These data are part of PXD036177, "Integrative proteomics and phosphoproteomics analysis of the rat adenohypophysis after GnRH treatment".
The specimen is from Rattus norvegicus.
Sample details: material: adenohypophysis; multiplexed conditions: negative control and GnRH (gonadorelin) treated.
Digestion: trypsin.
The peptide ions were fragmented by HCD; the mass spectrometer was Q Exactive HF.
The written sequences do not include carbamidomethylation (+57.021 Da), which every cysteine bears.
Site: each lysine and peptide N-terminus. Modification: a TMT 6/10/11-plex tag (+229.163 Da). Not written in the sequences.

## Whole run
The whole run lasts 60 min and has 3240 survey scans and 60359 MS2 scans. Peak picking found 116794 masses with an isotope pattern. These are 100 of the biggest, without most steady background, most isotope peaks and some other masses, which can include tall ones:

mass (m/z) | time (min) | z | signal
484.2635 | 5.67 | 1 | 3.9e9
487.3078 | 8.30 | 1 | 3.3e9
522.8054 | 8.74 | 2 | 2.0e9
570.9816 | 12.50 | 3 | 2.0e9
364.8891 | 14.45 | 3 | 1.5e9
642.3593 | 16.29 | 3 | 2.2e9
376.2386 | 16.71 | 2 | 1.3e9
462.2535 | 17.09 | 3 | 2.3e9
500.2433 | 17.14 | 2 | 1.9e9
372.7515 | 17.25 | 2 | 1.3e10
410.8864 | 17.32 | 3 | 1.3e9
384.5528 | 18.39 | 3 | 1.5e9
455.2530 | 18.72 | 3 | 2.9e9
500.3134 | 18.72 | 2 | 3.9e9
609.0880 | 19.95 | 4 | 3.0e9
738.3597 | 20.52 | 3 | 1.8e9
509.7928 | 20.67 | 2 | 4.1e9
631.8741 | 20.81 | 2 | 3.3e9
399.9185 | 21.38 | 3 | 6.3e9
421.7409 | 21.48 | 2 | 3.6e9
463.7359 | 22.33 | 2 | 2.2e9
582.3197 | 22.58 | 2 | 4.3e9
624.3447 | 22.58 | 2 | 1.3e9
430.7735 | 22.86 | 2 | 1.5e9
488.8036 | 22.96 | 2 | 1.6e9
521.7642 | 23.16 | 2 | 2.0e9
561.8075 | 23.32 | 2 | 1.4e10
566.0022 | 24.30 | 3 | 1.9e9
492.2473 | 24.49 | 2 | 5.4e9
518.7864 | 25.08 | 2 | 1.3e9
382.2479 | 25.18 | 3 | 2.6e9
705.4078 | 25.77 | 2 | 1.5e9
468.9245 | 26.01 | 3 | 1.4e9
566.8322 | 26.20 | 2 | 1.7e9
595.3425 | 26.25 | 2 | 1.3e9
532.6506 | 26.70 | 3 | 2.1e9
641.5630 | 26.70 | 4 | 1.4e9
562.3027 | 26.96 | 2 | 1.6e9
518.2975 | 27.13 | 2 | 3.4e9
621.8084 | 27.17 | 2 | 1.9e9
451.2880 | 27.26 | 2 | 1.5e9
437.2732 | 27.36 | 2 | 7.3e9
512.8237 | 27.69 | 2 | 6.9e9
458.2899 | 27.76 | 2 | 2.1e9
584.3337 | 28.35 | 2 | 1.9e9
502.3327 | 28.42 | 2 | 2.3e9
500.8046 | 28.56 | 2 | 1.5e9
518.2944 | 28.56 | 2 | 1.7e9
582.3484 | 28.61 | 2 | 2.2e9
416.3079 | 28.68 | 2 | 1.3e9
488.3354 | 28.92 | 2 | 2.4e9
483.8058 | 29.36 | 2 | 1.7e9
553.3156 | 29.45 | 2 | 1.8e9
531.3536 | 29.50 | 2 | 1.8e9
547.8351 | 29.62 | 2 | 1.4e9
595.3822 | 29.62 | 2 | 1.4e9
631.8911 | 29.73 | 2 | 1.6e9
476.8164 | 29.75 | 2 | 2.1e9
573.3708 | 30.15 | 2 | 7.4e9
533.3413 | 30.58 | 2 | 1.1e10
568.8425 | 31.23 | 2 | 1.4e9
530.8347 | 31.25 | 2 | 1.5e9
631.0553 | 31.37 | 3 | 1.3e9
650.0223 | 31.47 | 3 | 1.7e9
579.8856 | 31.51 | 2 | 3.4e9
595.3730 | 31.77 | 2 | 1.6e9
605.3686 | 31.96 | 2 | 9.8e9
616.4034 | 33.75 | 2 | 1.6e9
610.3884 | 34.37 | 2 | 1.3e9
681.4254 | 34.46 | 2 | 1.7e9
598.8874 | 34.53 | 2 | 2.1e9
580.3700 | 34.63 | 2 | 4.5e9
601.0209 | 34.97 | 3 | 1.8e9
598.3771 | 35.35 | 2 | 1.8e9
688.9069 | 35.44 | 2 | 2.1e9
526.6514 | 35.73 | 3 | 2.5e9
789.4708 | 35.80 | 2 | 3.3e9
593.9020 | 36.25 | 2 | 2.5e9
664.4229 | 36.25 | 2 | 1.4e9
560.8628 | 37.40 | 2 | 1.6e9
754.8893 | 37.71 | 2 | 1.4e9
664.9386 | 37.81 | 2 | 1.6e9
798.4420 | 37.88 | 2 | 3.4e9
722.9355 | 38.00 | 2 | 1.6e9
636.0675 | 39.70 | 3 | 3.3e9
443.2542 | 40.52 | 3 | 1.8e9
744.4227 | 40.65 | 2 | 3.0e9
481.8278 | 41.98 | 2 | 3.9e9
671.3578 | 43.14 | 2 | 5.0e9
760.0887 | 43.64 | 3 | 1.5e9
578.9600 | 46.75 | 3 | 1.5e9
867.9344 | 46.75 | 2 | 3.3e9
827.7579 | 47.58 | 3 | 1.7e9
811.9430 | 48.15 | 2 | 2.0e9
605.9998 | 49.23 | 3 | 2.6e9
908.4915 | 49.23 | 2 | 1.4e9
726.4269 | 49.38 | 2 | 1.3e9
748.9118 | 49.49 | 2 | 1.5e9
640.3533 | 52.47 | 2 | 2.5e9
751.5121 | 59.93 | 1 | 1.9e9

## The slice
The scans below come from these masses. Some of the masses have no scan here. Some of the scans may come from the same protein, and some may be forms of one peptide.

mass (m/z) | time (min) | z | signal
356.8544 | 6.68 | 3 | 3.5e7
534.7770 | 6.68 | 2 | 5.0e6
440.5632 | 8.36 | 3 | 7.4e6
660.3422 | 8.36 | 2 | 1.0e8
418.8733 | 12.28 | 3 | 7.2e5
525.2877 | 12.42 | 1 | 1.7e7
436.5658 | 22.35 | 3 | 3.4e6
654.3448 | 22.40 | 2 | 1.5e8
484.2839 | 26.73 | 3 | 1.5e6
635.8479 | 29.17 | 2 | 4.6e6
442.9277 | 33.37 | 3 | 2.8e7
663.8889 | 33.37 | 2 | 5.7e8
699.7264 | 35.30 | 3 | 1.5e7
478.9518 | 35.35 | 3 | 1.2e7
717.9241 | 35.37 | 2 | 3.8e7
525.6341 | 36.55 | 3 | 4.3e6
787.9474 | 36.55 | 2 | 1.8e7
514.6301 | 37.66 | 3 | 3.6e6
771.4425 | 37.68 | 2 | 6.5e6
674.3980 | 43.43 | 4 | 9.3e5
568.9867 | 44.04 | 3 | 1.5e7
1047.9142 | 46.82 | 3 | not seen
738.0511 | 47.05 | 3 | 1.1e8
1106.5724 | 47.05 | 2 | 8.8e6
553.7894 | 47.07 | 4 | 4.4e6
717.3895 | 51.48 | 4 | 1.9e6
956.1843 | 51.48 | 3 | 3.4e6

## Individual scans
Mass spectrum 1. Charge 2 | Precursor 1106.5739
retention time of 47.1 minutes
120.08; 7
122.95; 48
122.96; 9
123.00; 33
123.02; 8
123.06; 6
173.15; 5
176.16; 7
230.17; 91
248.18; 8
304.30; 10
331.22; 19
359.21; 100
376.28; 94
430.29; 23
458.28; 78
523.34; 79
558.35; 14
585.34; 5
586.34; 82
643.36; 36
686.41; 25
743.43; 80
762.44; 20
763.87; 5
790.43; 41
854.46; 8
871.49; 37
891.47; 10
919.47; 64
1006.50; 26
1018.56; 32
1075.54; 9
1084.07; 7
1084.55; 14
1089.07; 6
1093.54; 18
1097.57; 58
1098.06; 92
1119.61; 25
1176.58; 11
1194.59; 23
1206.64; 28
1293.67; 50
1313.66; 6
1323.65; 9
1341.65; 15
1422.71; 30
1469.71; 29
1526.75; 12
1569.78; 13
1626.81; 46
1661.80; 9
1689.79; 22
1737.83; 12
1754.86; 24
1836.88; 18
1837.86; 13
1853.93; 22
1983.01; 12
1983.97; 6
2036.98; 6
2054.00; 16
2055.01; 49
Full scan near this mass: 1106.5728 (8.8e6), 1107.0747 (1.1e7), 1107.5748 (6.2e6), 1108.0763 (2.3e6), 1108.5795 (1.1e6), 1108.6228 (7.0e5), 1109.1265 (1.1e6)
Ion assignments:
* 376.28 = y1
* 523.34 = y2
* 686.41 = y3
* 743.43 = y4
* 871.49 = y5
* 1018.56 = y6
* 1119.61 = y7
* 1206.64 = y8
* 1293.67 = y9
* 1422.71 = y10
* 1569.78 = y11
* 1626.81 = y12
* 1754.86 = y13
* 1853.93 = y14
* 359.21 = b1
* 458.28 = b2
* 586.34 = b3
* 643.36 = b4
* 790.43 = b5
* 919.47 = b6
* 1006.50 = b7
* 1093.54 = b8
* 1194.59 = b9
* 1341.65 = b10
* 1469.71 = b11
* 1689.79 = b13
* 1836.88 = b14
* 854.46 = y5-17
* 1737.83 = y13-17
* 1176.58 = b9-18
* 1323.65 = b10-18
* 331.22 = a1
* 430.29 = a2
* 558.35 = a3
* 762.44 = a5
* 891.47 = a6
* 1313.66 = a10
* 1661.80 = a13
* 1097.57 = parent-18(2+)
* 1098.06 = parent-17(2+)
* 120.08 = immonium F
* 230.17 = tag ion
Call: EVQGFESSTFQGYFK (very high, 99%)
From: Gelsolin (Gsn, Q68FP1)

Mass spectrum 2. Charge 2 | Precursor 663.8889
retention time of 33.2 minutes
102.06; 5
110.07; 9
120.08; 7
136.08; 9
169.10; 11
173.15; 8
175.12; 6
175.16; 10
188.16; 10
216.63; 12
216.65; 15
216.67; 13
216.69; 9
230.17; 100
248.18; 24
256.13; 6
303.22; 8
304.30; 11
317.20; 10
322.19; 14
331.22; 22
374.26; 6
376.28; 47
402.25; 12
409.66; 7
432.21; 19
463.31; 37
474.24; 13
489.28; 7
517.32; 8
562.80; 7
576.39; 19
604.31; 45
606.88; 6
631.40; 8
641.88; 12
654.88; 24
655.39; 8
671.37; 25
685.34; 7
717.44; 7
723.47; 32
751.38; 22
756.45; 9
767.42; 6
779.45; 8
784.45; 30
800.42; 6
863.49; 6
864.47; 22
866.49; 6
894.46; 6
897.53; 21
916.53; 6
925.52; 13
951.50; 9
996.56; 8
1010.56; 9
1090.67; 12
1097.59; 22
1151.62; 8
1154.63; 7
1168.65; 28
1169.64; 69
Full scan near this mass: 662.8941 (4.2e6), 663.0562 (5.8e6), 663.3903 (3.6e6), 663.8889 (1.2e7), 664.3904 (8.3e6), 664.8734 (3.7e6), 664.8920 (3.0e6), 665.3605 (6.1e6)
Ion assignments:
* 376.28 = y1
* 463.31 = y2
* 576.39 = y3
* 723.47 = y4
* 925.52 = y6
* 996.56 = y7
* 331.22 = b1
* 402.25 = b2
* 489.28 = b3
* 604.31 = b4
* 751.38 = b5
* 864.47 = b6
* 951.50 = b7
* 303.22 = a1
* 374.26 = a2
* 654.88 = parent-18(2+)
* 120.08 = immonium F
* 230.17 = tag ion
Call: TASDFISK (very high, 99%)
From: Gelsolin (Gsn, Q68FP1)

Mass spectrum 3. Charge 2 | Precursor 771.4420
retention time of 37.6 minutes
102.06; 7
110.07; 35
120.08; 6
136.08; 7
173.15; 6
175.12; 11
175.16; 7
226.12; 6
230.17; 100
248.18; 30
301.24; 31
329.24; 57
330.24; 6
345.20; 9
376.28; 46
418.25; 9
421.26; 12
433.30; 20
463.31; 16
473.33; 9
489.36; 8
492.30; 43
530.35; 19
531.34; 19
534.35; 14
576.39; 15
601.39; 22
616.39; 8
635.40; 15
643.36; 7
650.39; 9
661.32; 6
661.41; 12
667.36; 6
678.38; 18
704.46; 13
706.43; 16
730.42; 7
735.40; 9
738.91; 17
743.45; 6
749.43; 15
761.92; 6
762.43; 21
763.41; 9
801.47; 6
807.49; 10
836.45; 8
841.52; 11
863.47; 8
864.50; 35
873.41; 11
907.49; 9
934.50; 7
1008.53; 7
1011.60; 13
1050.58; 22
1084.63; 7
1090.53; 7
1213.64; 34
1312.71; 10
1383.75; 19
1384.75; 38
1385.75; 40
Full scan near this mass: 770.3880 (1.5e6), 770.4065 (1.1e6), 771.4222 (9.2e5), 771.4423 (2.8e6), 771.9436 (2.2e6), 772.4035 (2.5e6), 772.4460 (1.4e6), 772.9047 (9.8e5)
Ion assignments:
* 376.28 = y1
* 433.30 = y2
* 534.35 = y3
* 635.40 = y4
* 706.43 = y5
* 807.49 = y6
* 864.50 = y7
* 1050.58 = y8
* 1213.64 = y9
* 329.24 = b1
* 492.30 = b2
* 678.38 = b3
* 735.40 = b4
* 836.45 = b5
* 907.49 = b6
* 301.24 = a1
* 650.39 = a3
* 762.43 = parent-18(2+)
* 136.08 = immonium Y
* 230.17 = tag ion
Call: VYWGTATTGK (very high, 99%)
From: Tyrosine--tRNA ligase, cytoplasmic (Yars1, Q4KM49)

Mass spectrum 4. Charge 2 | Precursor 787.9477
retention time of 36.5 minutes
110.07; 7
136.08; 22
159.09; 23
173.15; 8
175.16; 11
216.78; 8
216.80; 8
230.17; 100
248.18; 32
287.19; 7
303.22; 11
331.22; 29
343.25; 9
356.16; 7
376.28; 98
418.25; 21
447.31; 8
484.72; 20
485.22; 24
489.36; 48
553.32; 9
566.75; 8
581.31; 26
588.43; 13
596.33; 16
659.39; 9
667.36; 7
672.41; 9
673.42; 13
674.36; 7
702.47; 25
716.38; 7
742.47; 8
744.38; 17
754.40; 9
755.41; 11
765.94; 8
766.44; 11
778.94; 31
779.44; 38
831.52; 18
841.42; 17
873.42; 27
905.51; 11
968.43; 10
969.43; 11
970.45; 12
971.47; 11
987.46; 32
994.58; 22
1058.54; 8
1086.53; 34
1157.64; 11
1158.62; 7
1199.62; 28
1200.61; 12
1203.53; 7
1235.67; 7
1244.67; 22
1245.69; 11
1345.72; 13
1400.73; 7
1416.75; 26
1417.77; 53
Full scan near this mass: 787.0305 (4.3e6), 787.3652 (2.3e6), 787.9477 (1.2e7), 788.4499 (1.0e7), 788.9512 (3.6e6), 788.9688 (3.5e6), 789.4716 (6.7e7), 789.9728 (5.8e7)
Ion assignments:
* 376.28 = y1
* 489.36 = y2
* 588.43 = y3
* 702.47 = y4
* 831.52 = y5
* 994.58 = y6
* 1157.64 = y7
* 1244.67 = y8
* 331.22 = b1
* 418.25 = b2
* 581.31 = b3
* 744.38 = b4
* 873.42 = b5
* 987.46 = b6
* 1086.53 = b7
* 1199.62 = b8
* 303.22 = a1
* 553.32 = a3
* 716.38 = a4
* 1058.54 = a7
* 778.94 = parent-18(2+)
* 779.44 = parent-17(2+)
* 136.08 = immonium Y
* 230.17 = tag ion
Call: TSYYENVIK (very high, 99%)
From: Tyrosine--tRNA ligase, cytoplasmic (Yars1, Q4KM49)

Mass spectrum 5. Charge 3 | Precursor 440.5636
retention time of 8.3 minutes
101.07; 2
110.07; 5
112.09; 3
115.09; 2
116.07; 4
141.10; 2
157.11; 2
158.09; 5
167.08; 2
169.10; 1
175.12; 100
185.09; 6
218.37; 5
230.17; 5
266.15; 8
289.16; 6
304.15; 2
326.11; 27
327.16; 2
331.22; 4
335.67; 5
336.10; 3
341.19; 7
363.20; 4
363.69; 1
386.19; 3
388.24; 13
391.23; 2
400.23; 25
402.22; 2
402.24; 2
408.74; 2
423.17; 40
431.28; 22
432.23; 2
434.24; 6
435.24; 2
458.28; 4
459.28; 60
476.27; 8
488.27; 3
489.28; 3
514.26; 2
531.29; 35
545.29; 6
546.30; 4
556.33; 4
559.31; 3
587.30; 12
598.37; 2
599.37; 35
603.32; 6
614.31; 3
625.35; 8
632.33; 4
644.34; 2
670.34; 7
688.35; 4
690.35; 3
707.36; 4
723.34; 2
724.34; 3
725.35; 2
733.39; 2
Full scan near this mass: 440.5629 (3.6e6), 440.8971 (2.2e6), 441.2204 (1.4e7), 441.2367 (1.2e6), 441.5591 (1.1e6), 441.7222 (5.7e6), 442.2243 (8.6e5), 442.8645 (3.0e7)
Ion assignments:
* 175.12 = y1
* 363.20 = y3
* 434.24 = y4
* 531.29 = y5
* 266.15 = y5(2+)
* 733.39 = y7
* 402.22 = b2
* 587.30 = b4
* 688.35 = b5
* 157.11 = y1-18
* 158.09 = y1-17
* 514.26 = y5-17
* 670.34 = b5-18
* 559.31 = a4
* 101.07 = immonium Q
* 112.09 = immonium R-17
* 230.17 = tag ion
Call: DGGQTTPASTR (very high, 99%)
From: Gelsolin (Gsn, Q68FP1)

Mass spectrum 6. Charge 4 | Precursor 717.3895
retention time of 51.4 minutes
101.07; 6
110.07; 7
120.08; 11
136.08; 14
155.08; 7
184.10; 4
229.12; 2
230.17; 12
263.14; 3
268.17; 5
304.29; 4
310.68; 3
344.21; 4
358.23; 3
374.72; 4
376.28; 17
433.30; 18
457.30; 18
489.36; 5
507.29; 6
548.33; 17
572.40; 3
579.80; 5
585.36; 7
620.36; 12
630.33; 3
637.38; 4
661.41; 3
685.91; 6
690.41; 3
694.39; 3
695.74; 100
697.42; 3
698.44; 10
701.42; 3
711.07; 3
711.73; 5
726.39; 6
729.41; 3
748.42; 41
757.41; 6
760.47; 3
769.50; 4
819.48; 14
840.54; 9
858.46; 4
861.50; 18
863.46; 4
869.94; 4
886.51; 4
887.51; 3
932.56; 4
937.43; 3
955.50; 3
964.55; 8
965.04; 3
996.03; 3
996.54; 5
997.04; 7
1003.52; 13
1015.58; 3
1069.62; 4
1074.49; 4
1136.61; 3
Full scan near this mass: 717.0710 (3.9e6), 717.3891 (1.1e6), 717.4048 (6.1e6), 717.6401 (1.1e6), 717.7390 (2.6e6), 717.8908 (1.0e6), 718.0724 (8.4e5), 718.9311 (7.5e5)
Ion assignments:
* 376.28 = y1
* 433.30 = y2
* 548.33 = y3
* 661.41 = y4
* 819.48 = y6
* 932.56 = y7
* 1069.62 = y8
* 869.94 = y13(2+)
* 1003.52 = y16(2+)
* 358.23 = b1
* 457.30 = b2
* 620.36 = b3
* 748.42 = b4
* 861.50 = b5
* 1015.58 = b7
* 155.08 = int(PG)
* 229.12 = int(ID)
* 263.14 = int(VY)
* 268.17 = int(LPG)
* 101.07 = immonium Q
* 110.07 = immonium H
* 120.08 = immonium F
* 136.08 = immonium Y
* 230.17 = tag ion
Call: QVYQLPGLFCYAQHIASIDGK (very high, 99%)
From: Mitochondrial carrier homolog 2 (C. elegans) (Predicted), isoform CRA_b (Mtch2_predicted, A6HN83)

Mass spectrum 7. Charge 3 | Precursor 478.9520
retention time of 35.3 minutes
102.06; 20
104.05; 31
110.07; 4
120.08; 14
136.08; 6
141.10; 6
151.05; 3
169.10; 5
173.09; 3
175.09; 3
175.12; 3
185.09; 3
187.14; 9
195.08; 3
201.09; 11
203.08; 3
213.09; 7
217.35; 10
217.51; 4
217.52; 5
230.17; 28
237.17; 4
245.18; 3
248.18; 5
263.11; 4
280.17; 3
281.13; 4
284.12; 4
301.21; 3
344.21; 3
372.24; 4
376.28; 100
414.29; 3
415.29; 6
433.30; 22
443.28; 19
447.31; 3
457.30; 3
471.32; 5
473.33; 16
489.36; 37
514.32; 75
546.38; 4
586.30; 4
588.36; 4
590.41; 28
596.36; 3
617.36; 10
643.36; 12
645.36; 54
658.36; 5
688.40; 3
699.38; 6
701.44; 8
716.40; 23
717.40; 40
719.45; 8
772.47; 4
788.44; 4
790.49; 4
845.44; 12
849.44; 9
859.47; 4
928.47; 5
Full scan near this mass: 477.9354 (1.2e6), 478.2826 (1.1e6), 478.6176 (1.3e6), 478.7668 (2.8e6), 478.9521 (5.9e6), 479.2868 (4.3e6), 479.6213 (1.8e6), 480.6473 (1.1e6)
Ion assignments:
* 376.28 = y1
* 489.36 = y2
* 245.18 = y2(2+)
* 590.41 = y3
* 719.45 = y4
* 790.49 = y5
* 344.21 = b2
* 443.28 = b3
* 514.32 = b4
* 645.36 = b5
* 716.40 = b6
* 845.44 = b7
* 701.44 = y4-18
* 772.47 = y5-18
* 928.47 = b8-18
* 415.29 = a3
* 617.36 = a5
* 688.40 = a6
* 173.09 = int(AE-28)
* 175.09 = int(AM-28)
* 201.09 = int(AE)
* 203.08 = int(AM)
* 102.06 = immonium E
* 104.05 = immonium M
* 230.17 = tag ion
Call: GGVAMAETLK (very high, 99%)
From: Ran GTPase-activating protein 1 (Rangap1, A0A0G2K5R3)

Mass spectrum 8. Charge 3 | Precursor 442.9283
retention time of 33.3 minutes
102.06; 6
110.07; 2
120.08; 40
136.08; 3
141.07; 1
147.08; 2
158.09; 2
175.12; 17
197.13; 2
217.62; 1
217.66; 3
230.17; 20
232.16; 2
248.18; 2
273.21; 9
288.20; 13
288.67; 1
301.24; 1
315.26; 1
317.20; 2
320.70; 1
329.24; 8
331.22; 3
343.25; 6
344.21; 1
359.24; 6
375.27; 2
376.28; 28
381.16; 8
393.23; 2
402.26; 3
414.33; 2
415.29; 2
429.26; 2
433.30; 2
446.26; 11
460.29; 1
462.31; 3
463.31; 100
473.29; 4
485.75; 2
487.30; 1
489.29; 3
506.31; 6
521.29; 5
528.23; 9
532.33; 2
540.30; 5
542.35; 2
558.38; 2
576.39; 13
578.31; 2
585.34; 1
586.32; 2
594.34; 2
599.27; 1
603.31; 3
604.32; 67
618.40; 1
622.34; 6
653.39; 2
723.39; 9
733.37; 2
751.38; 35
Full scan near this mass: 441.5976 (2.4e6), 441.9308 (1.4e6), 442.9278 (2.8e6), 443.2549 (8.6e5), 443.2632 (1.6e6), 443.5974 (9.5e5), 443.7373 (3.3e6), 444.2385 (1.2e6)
The same neutral mass as scan 2, in a different charge state and at about the same time. Shared peaks include that scan's b1, b2, b3, b4, b5, y1, y2 and y3.
Ion assignments:
* 376.28 = y1
* 463.31 = y2
* 232.16 = y2(2+)
* 576.39 = y3
* 331.22 = b1
* 402.26 = b2
* 489.29 = b3
* 604.32 = b4
* 751.38 = b5
* 558.38 = y3-18
* 733.37 = b5-18
* 723.39 = a5
* 120.08 = immonium F
* 230.17 = tag ion
Call: TASDFISK (very high, 99%)
From: Gelsolin (Gsn, Q68FP1)

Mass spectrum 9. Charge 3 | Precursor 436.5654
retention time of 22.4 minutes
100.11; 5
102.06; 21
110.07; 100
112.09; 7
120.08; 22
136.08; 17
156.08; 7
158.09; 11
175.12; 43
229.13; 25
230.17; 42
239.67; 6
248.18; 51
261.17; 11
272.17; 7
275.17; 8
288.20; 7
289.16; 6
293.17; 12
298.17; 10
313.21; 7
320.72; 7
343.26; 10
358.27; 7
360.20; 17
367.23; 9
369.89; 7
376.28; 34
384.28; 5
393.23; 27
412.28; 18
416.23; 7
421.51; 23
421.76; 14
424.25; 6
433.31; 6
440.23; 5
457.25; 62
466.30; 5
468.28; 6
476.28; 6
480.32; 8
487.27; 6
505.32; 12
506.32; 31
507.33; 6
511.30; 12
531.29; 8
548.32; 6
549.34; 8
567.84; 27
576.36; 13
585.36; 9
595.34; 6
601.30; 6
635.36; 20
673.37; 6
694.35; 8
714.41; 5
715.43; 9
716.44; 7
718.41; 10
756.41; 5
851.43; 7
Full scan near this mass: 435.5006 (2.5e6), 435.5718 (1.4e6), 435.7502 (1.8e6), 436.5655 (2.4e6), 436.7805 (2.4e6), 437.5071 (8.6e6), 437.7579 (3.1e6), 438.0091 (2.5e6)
Ion assignments:
* 175.12 = y1
* 289.16 = y2
* 360.20 = y3
* 457.25 = y4
* 229.13 = y4(2+)
* 393.23 = b1
* 506.32 = b2
* 635.36 = b3
* 851.43 = b5
* 158.09 = y1-17
* 440.23 = y4-17
* 102.06 = immonium E
* 112.09 = immonium R-17
* 136.08 = immonium Y
* 230.17 = tag ion
Call: YIETDPANR (very high, 99%)
From: Gelsolin (Gsn, Q68FP1)

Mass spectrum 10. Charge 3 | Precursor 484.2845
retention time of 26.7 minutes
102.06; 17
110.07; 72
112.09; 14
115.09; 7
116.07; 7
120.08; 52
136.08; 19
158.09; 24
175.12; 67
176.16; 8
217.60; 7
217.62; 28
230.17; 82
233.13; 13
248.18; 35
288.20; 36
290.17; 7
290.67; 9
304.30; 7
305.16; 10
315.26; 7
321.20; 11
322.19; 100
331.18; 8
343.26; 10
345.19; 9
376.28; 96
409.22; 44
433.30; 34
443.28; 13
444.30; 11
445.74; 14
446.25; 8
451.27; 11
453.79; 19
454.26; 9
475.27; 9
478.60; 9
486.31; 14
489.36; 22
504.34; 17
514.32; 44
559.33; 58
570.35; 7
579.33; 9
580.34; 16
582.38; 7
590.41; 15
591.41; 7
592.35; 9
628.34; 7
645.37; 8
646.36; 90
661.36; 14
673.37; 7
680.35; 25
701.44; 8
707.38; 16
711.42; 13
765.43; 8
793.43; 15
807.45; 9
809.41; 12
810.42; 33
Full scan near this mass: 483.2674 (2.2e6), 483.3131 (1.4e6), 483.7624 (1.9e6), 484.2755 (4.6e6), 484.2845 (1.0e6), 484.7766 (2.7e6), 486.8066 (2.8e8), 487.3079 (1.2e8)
Against scan 7, the neutral mass is about 16.00 Da heavier. Recurring here: scan 7's b3, b4, y1, y2 and y3. Moved by the same mass: scan 7's b5 to 661.36.
Ion assignments:
* 376.28 = y1
* 489.36 = y2
* 590.41 = y3
* 443.28 = b3
* 514.32 = b4
* 661.36 = b5
* 701.44 = y4-18
* 478.60 = parent-17(3+)
* 102.06 = immonium E
* 230.17 = tag ion
Call: GGVAM[Oxidation]AETLK (very high, 99%)
From: Ran GTPase-activating protein 1 (Rangap1, A0A0G2K5R3)

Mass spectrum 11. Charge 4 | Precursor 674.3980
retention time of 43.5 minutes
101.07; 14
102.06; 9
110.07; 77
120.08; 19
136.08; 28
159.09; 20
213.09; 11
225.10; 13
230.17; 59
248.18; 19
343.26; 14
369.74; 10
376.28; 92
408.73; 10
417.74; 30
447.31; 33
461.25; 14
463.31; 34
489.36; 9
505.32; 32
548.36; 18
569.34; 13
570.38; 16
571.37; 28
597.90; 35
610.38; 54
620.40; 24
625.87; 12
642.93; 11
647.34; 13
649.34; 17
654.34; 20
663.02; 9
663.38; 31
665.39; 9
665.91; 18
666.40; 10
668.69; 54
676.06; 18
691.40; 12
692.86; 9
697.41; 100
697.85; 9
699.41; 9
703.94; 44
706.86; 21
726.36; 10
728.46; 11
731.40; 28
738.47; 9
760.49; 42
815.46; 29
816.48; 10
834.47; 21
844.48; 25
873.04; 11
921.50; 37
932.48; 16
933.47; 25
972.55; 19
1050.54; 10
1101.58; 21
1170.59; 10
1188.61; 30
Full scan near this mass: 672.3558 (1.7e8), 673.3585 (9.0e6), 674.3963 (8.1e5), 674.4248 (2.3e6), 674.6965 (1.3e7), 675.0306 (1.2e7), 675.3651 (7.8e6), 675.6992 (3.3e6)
Ion assignments:
* 376.28 = y1
* 447.31 = y2
* 548.36 = y3
* 663.38 = y4
* 343.26 = b1
* 570.38 = b3
* 597.90 = b7(2+)
* 703.94 = b9(2+)
* 760.49 = b10(2+)
* 873.04 = b12(2+)
* 932.48 = y7-18
* 933.47 = y7-17
* 101.07 = immonium Q
* 102.06 = immonium E
* 230.17 = tag ion
Call: LQVLGPKPDLPQGTEDTAK (very high, 99%)
From: Gelsolin (Gsn, Q68FP1)

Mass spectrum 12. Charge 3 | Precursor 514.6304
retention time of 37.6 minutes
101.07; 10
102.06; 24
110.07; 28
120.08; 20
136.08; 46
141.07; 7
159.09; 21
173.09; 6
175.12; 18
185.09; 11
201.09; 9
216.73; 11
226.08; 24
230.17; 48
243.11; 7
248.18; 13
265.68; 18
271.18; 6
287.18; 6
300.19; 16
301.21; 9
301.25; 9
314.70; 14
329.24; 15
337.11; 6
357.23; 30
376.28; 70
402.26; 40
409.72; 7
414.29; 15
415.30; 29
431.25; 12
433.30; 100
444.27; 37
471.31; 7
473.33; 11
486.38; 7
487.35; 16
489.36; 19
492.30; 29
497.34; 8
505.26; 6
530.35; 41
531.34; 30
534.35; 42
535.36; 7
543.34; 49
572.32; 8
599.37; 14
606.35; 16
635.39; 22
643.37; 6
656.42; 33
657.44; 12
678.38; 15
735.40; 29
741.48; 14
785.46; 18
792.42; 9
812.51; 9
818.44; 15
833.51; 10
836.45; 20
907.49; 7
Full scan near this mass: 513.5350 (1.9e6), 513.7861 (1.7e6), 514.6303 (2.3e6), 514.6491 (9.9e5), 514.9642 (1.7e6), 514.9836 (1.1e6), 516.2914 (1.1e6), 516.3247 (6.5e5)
Same neutral mass as scan 3, in a different charge state and at about the same time. Recurring here: scan 3's b3, b4, b5, b6, y1, y2, y3 and y4.
Ion assignments:
* 376.28 = y1
* 433.30 = y2
* 534.35 = y3
* 635.39 = y4
* 329.24 = b1
* 492.30 = b2
* 678.38 = b3
* 735.40 = b4
* 836.45 = b5
* 907.49 = b6
* 818.44 = b5-18
* 301.25 = a1
* 136.08 = immonium Y
* 159.09 = immonium W
* 230.17 = tag ion
Call: VYWGTATTGK (very high, 99%)
From: Tyrosine--tRNA ligase, cytoplasmic (Yars1, Q4KM49)

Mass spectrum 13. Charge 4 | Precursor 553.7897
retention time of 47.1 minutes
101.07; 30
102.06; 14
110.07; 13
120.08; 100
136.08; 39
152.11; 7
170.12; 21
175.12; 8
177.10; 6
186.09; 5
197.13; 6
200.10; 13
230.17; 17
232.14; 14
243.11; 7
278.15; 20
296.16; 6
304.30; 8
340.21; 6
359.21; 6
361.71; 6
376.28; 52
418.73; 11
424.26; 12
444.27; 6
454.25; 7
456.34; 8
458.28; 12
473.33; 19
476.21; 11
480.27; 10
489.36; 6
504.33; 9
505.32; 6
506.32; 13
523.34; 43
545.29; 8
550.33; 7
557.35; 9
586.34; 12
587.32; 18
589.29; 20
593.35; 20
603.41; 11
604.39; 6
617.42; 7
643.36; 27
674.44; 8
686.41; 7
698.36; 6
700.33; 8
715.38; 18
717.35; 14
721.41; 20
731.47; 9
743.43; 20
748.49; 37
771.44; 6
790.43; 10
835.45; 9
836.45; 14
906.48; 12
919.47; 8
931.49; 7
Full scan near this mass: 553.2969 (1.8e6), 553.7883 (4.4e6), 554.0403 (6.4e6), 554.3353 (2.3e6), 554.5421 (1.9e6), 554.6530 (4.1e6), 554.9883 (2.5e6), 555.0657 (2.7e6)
Same neutral mass as scan 1, in a different charge state and at about the same time. Shared peaks include scan 1's b3, b4, b5, b6, y1, y2, y3 and y4.
Ion assignments:
* 376.28 = y1
* 523.34 = y2
* 686.41 = y3
* 743.43 = y4
* 359.21 = b1
* 458.28 = b2
* 586.34 = b3
* 643.36 = b4
* 790.43 = b5
* 919.47 = b6
* 506.32 = y2-17
* 101.07 = immonium Q
* 102.06 = immonium E
* 120.08 = immonium F
* 136.08 = immonium Y
* 230.17 = tag ion
Call: EVQGFESSTFQGYFK (very high, 99%)
From: Gelsolin (Gsn, Q68FP1)

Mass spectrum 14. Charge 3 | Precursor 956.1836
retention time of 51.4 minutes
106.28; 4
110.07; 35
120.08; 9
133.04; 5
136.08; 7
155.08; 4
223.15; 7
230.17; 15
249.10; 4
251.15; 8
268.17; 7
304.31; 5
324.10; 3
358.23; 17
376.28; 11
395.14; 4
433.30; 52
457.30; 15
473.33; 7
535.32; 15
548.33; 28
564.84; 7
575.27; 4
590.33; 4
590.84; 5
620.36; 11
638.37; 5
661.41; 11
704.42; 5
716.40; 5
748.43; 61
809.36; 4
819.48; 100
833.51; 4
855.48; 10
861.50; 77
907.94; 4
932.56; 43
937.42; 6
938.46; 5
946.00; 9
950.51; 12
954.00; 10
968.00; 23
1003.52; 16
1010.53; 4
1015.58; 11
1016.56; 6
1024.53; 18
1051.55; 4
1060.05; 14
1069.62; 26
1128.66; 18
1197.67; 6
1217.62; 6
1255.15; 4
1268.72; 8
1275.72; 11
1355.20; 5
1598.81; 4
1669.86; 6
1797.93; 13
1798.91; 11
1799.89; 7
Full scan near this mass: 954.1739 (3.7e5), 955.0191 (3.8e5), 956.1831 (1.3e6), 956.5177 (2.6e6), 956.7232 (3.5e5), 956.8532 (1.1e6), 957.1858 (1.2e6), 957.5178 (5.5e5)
Same neutral mass as scan 6, at another charge and at about the same time. Recurring here: scan 6's y1, y2, y3, y4, y6, y7, y8 and y16(2+).
Ion assignments:
* 376.28 = y1
* 433.30 = y2
* 548.33 = y3
* 661.41 = y4
* 819.48 = y6
* 932.56 = y7
* 1069.62 = y8
* 535.32 = y8(2+)
* 1197.67 = y9
* 1268.72 = y10
* 716.40 = y11(2+)
* 1003.52 = y16(2+)
* 1255.15 = y20(2+)
* 358.23 = b1
* 457.30 = b2
* 620.36 = b3
* 748.43 = b4
* 861.50 = b5
* 1015.58 = b7
* 1128.66 = b8
* 1275.72 = b9
* 1598.81 = b11
* 1669.86 = b12
* 1797.93 = b13
* 968.00 = b14(2+)
* 1024.53 = b15(2+)
* 1060.05 = b16(2+)
* 1217.62 = b19(2+)
* 590.33 = y9-18(2+)
* 590.84 = y9-17(2+)
* 946.00 = y15-18(2+)
* 1051.55 = b16-17(2+)
* 833.51 = a5
* 950.51 = parent-17(3+)
* 155.08 = int(PG)
* 223.15 = int(HI-28)
* 251.15 = int(HI)
* 268.17 = int(LPG)
* 324.10 = int(CY)
* 395.14 = int(CYA)
* 575.27 = int(PGLFC)
* 110.07 = immonium H
* 120.08 = immonium F
* 133.04 = immonium C(cam)
* 136.08 = immonium Y
* 230.17 = tag ion
Call: QVYQLPGLFCYAQHIASIDGK (very high, 99%)
From: Mitochondrial carrier homolog 2 (C. elegans) (Predicted), isoform CRA_b (Mtch2_predicted, A6HN83)

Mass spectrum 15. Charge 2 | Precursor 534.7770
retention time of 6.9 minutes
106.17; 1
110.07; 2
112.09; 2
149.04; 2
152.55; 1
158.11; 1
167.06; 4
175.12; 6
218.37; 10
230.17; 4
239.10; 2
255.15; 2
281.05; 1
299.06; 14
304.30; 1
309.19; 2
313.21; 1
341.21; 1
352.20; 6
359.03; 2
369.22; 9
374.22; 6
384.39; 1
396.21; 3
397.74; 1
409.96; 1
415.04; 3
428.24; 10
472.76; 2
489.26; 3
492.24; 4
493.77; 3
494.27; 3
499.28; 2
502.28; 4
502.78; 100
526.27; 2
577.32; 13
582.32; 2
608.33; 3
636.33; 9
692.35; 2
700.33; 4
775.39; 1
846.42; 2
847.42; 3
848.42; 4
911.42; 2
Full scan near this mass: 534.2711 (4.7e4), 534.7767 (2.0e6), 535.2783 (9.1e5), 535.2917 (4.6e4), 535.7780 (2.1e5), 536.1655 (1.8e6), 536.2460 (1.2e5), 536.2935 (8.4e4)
Ion assignments:
* 175.12 = y1
* 369.22 = y3
* 577.32 = y5
* 692.35 = y6
* 492.24 = b2
* 700.33 = b4
* 255.15 = y2-17
* 352.20 = y3-17
* 428.24 = b2-64
* 636.33 = b4-64
* 502.78 = parent-64(2+)
* 526.27 = parent-17(2+)
* 110.07 = immonium H
* 112.09 = immonium R-17
* 230.17 = tag ion
Call: M[Oxidation]DAHPPR (high, 95%)
From: Gelsolin (Gsn, Q68FP1)

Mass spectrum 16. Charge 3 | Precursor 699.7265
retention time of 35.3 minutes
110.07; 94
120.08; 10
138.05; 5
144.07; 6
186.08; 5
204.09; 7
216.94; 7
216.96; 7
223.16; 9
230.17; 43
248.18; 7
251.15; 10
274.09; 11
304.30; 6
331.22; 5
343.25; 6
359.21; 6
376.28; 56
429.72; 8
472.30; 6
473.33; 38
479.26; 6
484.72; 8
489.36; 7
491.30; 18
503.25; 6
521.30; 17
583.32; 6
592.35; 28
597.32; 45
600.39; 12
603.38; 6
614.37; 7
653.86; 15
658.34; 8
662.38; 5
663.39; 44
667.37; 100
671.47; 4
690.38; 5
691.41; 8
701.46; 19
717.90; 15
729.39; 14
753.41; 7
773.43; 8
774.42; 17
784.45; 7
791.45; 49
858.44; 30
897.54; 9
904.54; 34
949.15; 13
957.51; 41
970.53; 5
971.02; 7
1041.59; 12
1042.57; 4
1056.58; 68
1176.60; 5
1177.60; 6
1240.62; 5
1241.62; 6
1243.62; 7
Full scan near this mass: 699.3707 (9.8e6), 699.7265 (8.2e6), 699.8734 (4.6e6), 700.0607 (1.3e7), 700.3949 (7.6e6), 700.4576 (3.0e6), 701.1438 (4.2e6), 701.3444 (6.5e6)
Ion assignments:
* 376.28 = y1
* 491.30 = y2
* 592.35 = y3
* 663.39 = y4
* 791.45 = y5
* 904.54 = y6
* 1041.59 = y7
* 521.30 = y7(2+)
* 343.25 = b1
* 472.30 = b2
* 729.39 = b4
* 858.44 = b5
* 957.51 = b6
* 1056.58 = b7
* 597.32 = b8(2+)
* 653.86 = b9(2+)
* 717.90 = b10(2+)
* 753.41 = b11(2+)
* 774.42 = y5-17
* 583.32 = b3-17
* 1176.60 = b8-17
* 223.16 = int(HL-28)
* 251.15 = int(HL)
* 110.07 = immonium H
* 230.17 = tag ion
* 1177.60 = b8-17+i
Call: LEQEEVVHLQATDK (very high, 99%)
From: Complement C1q subcomponent subunit B (C1qb, P31721)

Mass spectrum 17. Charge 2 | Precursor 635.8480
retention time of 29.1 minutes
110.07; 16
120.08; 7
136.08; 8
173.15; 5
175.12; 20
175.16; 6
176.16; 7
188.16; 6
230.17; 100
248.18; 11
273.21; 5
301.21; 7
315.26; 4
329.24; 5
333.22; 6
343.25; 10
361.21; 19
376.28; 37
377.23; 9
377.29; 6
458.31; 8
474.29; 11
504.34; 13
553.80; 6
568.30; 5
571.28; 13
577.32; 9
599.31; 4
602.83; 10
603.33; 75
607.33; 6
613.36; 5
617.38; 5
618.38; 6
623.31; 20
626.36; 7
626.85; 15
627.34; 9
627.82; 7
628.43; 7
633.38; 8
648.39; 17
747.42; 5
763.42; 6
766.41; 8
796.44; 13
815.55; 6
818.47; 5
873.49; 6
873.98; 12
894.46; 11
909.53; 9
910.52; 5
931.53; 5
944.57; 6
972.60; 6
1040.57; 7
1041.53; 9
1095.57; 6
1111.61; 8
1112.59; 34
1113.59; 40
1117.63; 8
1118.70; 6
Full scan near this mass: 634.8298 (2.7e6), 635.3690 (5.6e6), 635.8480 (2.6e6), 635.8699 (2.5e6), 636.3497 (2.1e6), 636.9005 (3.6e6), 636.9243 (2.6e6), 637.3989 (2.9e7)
Ion assignments:
* 376.28 = y1
* 648.39 = y4
* 763.42 = y5
* 894.46 = y6
* 377.23 = b1
* 623.31 = b3
* 626.85 = parent-18(2+)
* 627.34 = parent-17(2+)
* 120.08 = immonium F
* 230.17 = tag ion
Call: FMDASNK (high, 95%)
From: Ankyrin repeat and sterile alpha motif domain containing 1A (Anks1a, A0A8I6AJG9)

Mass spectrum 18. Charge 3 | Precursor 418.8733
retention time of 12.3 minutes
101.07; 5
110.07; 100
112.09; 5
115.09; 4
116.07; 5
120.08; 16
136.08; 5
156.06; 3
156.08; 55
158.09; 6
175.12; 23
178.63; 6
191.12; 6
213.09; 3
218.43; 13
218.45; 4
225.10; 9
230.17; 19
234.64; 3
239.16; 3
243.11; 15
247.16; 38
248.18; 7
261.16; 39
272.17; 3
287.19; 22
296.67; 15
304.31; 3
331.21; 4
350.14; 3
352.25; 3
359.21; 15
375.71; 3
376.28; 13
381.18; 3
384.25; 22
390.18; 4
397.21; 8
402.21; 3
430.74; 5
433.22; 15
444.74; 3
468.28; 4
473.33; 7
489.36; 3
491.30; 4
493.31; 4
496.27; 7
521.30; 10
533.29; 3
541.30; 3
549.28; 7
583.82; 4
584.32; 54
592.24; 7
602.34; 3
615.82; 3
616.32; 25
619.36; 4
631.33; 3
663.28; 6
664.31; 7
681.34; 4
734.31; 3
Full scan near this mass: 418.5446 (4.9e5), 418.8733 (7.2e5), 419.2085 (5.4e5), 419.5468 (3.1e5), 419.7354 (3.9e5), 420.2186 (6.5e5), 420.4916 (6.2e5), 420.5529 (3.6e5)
Ion assignments:
* 156.08 = y1
* 243.11 = y2
* 390.18 = y3
* 592.24 = y5
* 663.28 = y6
* 734.31 = y7
* 287.19 = b1
* 384.25 = b2
* 521.30 = b3
* 261.16 = b3(2+)
* 296.67 = b4(2+)
* 375.71 = b6(2+)
* 433.22 = b7(2+)
* 225.10 = y2-18
* 493.31 = a3
* 110.07 = immonium H
* 120.08 = immonium F
* 230.17 = tag ion
Call: GPHAASDFSH (very high, 99%)
From: Melanoma-associated antigen D1 (Maged1, Q9ES73)

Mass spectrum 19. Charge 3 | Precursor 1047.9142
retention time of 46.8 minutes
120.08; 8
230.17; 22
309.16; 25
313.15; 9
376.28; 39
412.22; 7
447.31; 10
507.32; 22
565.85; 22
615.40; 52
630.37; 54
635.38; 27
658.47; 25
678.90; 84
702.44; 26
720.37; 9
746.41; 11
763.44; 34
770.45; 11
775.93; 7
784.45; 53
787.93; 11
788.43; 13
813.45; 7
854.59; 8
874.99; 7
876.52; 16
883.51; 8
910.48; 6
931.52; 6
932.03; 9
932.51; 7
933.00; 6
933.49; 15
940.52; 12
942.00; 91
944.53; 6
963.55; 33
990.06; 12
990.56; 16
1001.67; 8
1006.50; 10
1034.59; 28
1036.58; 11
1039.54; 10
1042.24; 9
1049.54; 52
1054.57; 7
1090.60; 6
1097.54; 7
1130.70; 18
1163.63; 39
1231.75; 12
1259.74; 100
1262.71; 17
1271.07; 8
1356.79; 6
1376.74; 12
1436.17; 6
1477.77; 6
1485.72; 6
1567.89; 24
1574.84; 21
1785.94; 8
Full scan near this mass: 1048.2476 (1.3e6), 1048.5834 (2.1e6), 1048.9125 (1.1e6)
Ion assignments:
* 376.28 = y1
* 507.32 = y2
* 635.38 = y3
* 763.44 = y4
* 876.52 = y5
* 963.55 = y6
* 1034.59 = y7
* 1163.63 = y8
* 1376.74 = y10
* 1574.84 = y12
* 787.93 = y12(2+)
* 1785.94 = y14
* 942.00 = y15(2+)
* 658.47 = b2
* 854.59 = b4
* 1001.67 = b5
* 1130.70 = b6
* 565.85 = b6(2+)
* 1259.74 = b7
* 630.37 = b7(2+)
* 1356.79 = b8
* 678.90 = b8(2+)
* 1567.89 = b10
* 784.45 = b10(2+)
* 883.51 = b12(2+)
* 940.52 = b13(2+)
* 990.06 = b14(2+)
* 1054.57 = b15(2+)
* 746.41 = y4-17
* 933.00 = y15-18(2+)
* 933.49 = y15-17(2+)
* 775.93 = b10-17(2+)
* 874.99 = b12-17(2+)
* 931.52 = b13-18(2+)
* 1231.75 = a7
* 1042.24 = parent-17(3+)
* 309.16 = int(PPN)
* 313.15 = int(NPT)
* 412.22 = int(PTNV)
* 120.08 = immonium F
* 230.17 = tag ion
* 788.43 = y12(2+)+i
* 932.03 = b13-18(2+)+i
* 990.56 = b14(2+)+i
Call: AKPVFEEPPNPTNVEASLQQMK (very high, 99%)
From: Tropomodulin-2 (Tmod2, P70566)

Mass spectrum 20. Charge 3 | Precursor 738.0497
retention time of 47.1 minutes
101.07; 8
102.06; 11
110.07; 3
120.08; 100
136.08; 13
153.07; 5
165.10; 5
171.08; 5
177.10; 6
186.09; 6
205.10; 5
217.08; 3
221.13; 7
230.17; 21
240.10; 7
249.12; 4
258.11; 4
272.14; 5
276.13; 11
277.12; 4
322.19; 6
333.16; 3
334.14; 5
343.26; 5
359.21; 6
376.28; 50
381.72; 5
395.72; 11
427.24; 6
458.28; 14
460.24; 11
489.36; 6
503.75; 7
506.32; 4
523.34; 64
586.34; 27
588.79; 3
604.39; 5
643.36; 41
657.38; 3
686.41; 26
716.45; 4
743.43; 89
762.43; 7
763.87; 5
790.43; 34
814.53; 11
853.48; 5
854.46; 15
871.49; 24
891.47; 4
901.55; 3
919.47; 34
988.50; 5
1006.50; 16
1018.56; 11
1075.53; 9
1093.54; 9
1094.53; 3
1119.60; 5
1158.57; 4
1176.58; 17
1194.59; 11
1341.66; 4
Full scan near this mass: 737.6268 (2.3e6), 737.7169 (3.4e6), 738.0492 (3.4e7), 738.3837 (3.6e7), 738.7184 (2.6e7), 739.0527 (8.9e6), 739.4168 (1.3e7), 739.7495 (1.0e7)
Same neutral mass as scan 13, in a different charge state and at about the same time. Shared peaks include scan 13's b3, b4, b5, b6, y1, y2, y3 and y4.
Ion assignments:
* 376.28 = y1
* 523.34 = y2
* 686.41 = y3
* 743.43 = y4
* 871.49 = y5
* 1018.56 = y6
* 1119.60 = y7
* 359.21 = b1
* 458.28 = b2
* 586.34 = b3
* 643.36 = b4
* 790.43 = b5
* 919.47 = b6
* 1006.50 = b7
* 1093.54 = b8
* 1194.59 = b9
* 1341.66 = b10
* 506.32 = y2-17
* 854.46 = y5-17
* 988.50 = b7-18
* 1075.53 = b8-18
* 1176.58 = b9-18
* 762.43 = a5
* 177.10 = int(GF-28)
* 186.09 = int(QG)
* 205.10 = int(GF)
* 217.08 = int(ES)
* 221.13 = int(TF-28)
* 249.12 = int(TF)
* 276.13 = int(FQ)
* 277.12 = int(FE)
* 333.16 = int(QGF)
* 334.14 = int(GFE)
* 101.07 = immonium Q
* 102.06 = immonium E
* 120.08 = immonium F
* 136.08 = immonium Y
* 230.17 = tag ion
Call: EVQGFESSTFQGYFK (very high, 99%)
From: Gelsolin (Gsn, Q68FP1)

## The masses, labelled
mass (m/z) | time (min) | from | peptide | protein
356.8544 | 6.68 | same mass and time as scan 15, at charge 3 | M[Oxidation]DAHPPR | Gsn
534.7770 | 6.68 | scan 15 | M[Oxidation]DAHPPR | Gsn
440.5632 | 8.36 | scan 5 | DGGQTTPASTR | Gsn
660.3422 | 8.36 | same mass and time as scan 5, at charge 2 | DGGQTTPASTR | Gsn
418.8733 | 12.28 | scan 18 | GPHAASDFSH | Maged1
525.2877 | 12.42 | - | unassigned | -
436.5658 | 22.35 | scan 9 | YIETDPANR | Gsn
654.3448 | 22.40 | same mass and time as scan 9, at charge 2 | YIETDPANR | Gsn
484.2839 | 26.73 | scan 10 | GGVAM[Oxidation]AETLK | Rangap1
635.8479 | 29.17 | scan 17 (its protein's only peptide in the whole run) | FMDASNK | Anks1a (rests on one peptide)
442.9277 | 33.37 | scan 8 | TASDFISK | Gsn
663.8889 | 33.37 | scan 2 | TASDFISK | Gsn
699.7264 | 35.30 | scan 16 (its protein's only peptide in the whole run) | LEQEEVVHLQATDK | C1qb (rests on one peptide)
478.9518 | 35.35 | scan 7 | GGVAMAETLK | Rangap1
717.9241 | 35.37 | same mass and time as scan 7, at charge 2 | GGVAMAETLK | Rangap1
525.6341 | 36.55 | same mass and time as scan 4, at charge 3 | TSYYENVIK | Yars1
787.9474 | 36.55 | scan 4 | TSYYENVIK | Yars1
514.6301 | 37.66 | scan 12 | VYWGTATTGK | Yars1
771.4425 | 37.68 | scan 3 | VYWGTATTGK | Yars1
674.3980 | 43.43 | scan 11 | LQVLGPKPDLPQGTEDTAK | Gsn
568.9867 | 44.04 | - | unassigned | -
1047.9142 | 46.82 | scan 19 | AKPVFEEPPNPTNVEASLQQMK | Tmod2
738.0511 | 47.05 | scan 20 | EVQGFESSTFQGYFK | Gsn
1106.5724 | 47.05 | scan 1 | EVQGFESSTFQGYFK | Gsn
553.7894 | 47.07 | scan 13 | EVQGFESSTFQGYFK | Gsn
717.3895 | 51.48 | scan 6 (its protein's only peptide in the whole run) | QVYQLPGLFCYAQHIASIDGK | Mitochondrial carrier homolog 2 (C. elegans) (Predicted), isoform CRA_b (A6HN83) (rests on one peptide)
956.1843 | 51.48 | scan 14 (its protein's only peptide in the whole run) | QVYQLPGLFCYAQHIASIDGK | Mitochondrial carrier homolog 2 (C. elegans) (Predicted), isoform CRA_b (A6HN83) (rests on one peptide)

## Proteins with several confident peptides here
- Scans 1, 2, 5, 8, 9, 11, 13, 15 and 20: 6 peptides of Gelsolin (Gsn, Q68FP1). These scans cover residues 146-160, 269-287, 359-366, 552-562, 660-666 and 728-736 of its 780 residues.
- Scans 3, 4 and 12: 2 peptides of Tyrosine--tRNA ligase, cytoplasmic (Yars1, Q4KM49). These scans cover residues 38-47 and 94-102 of its 528 residues.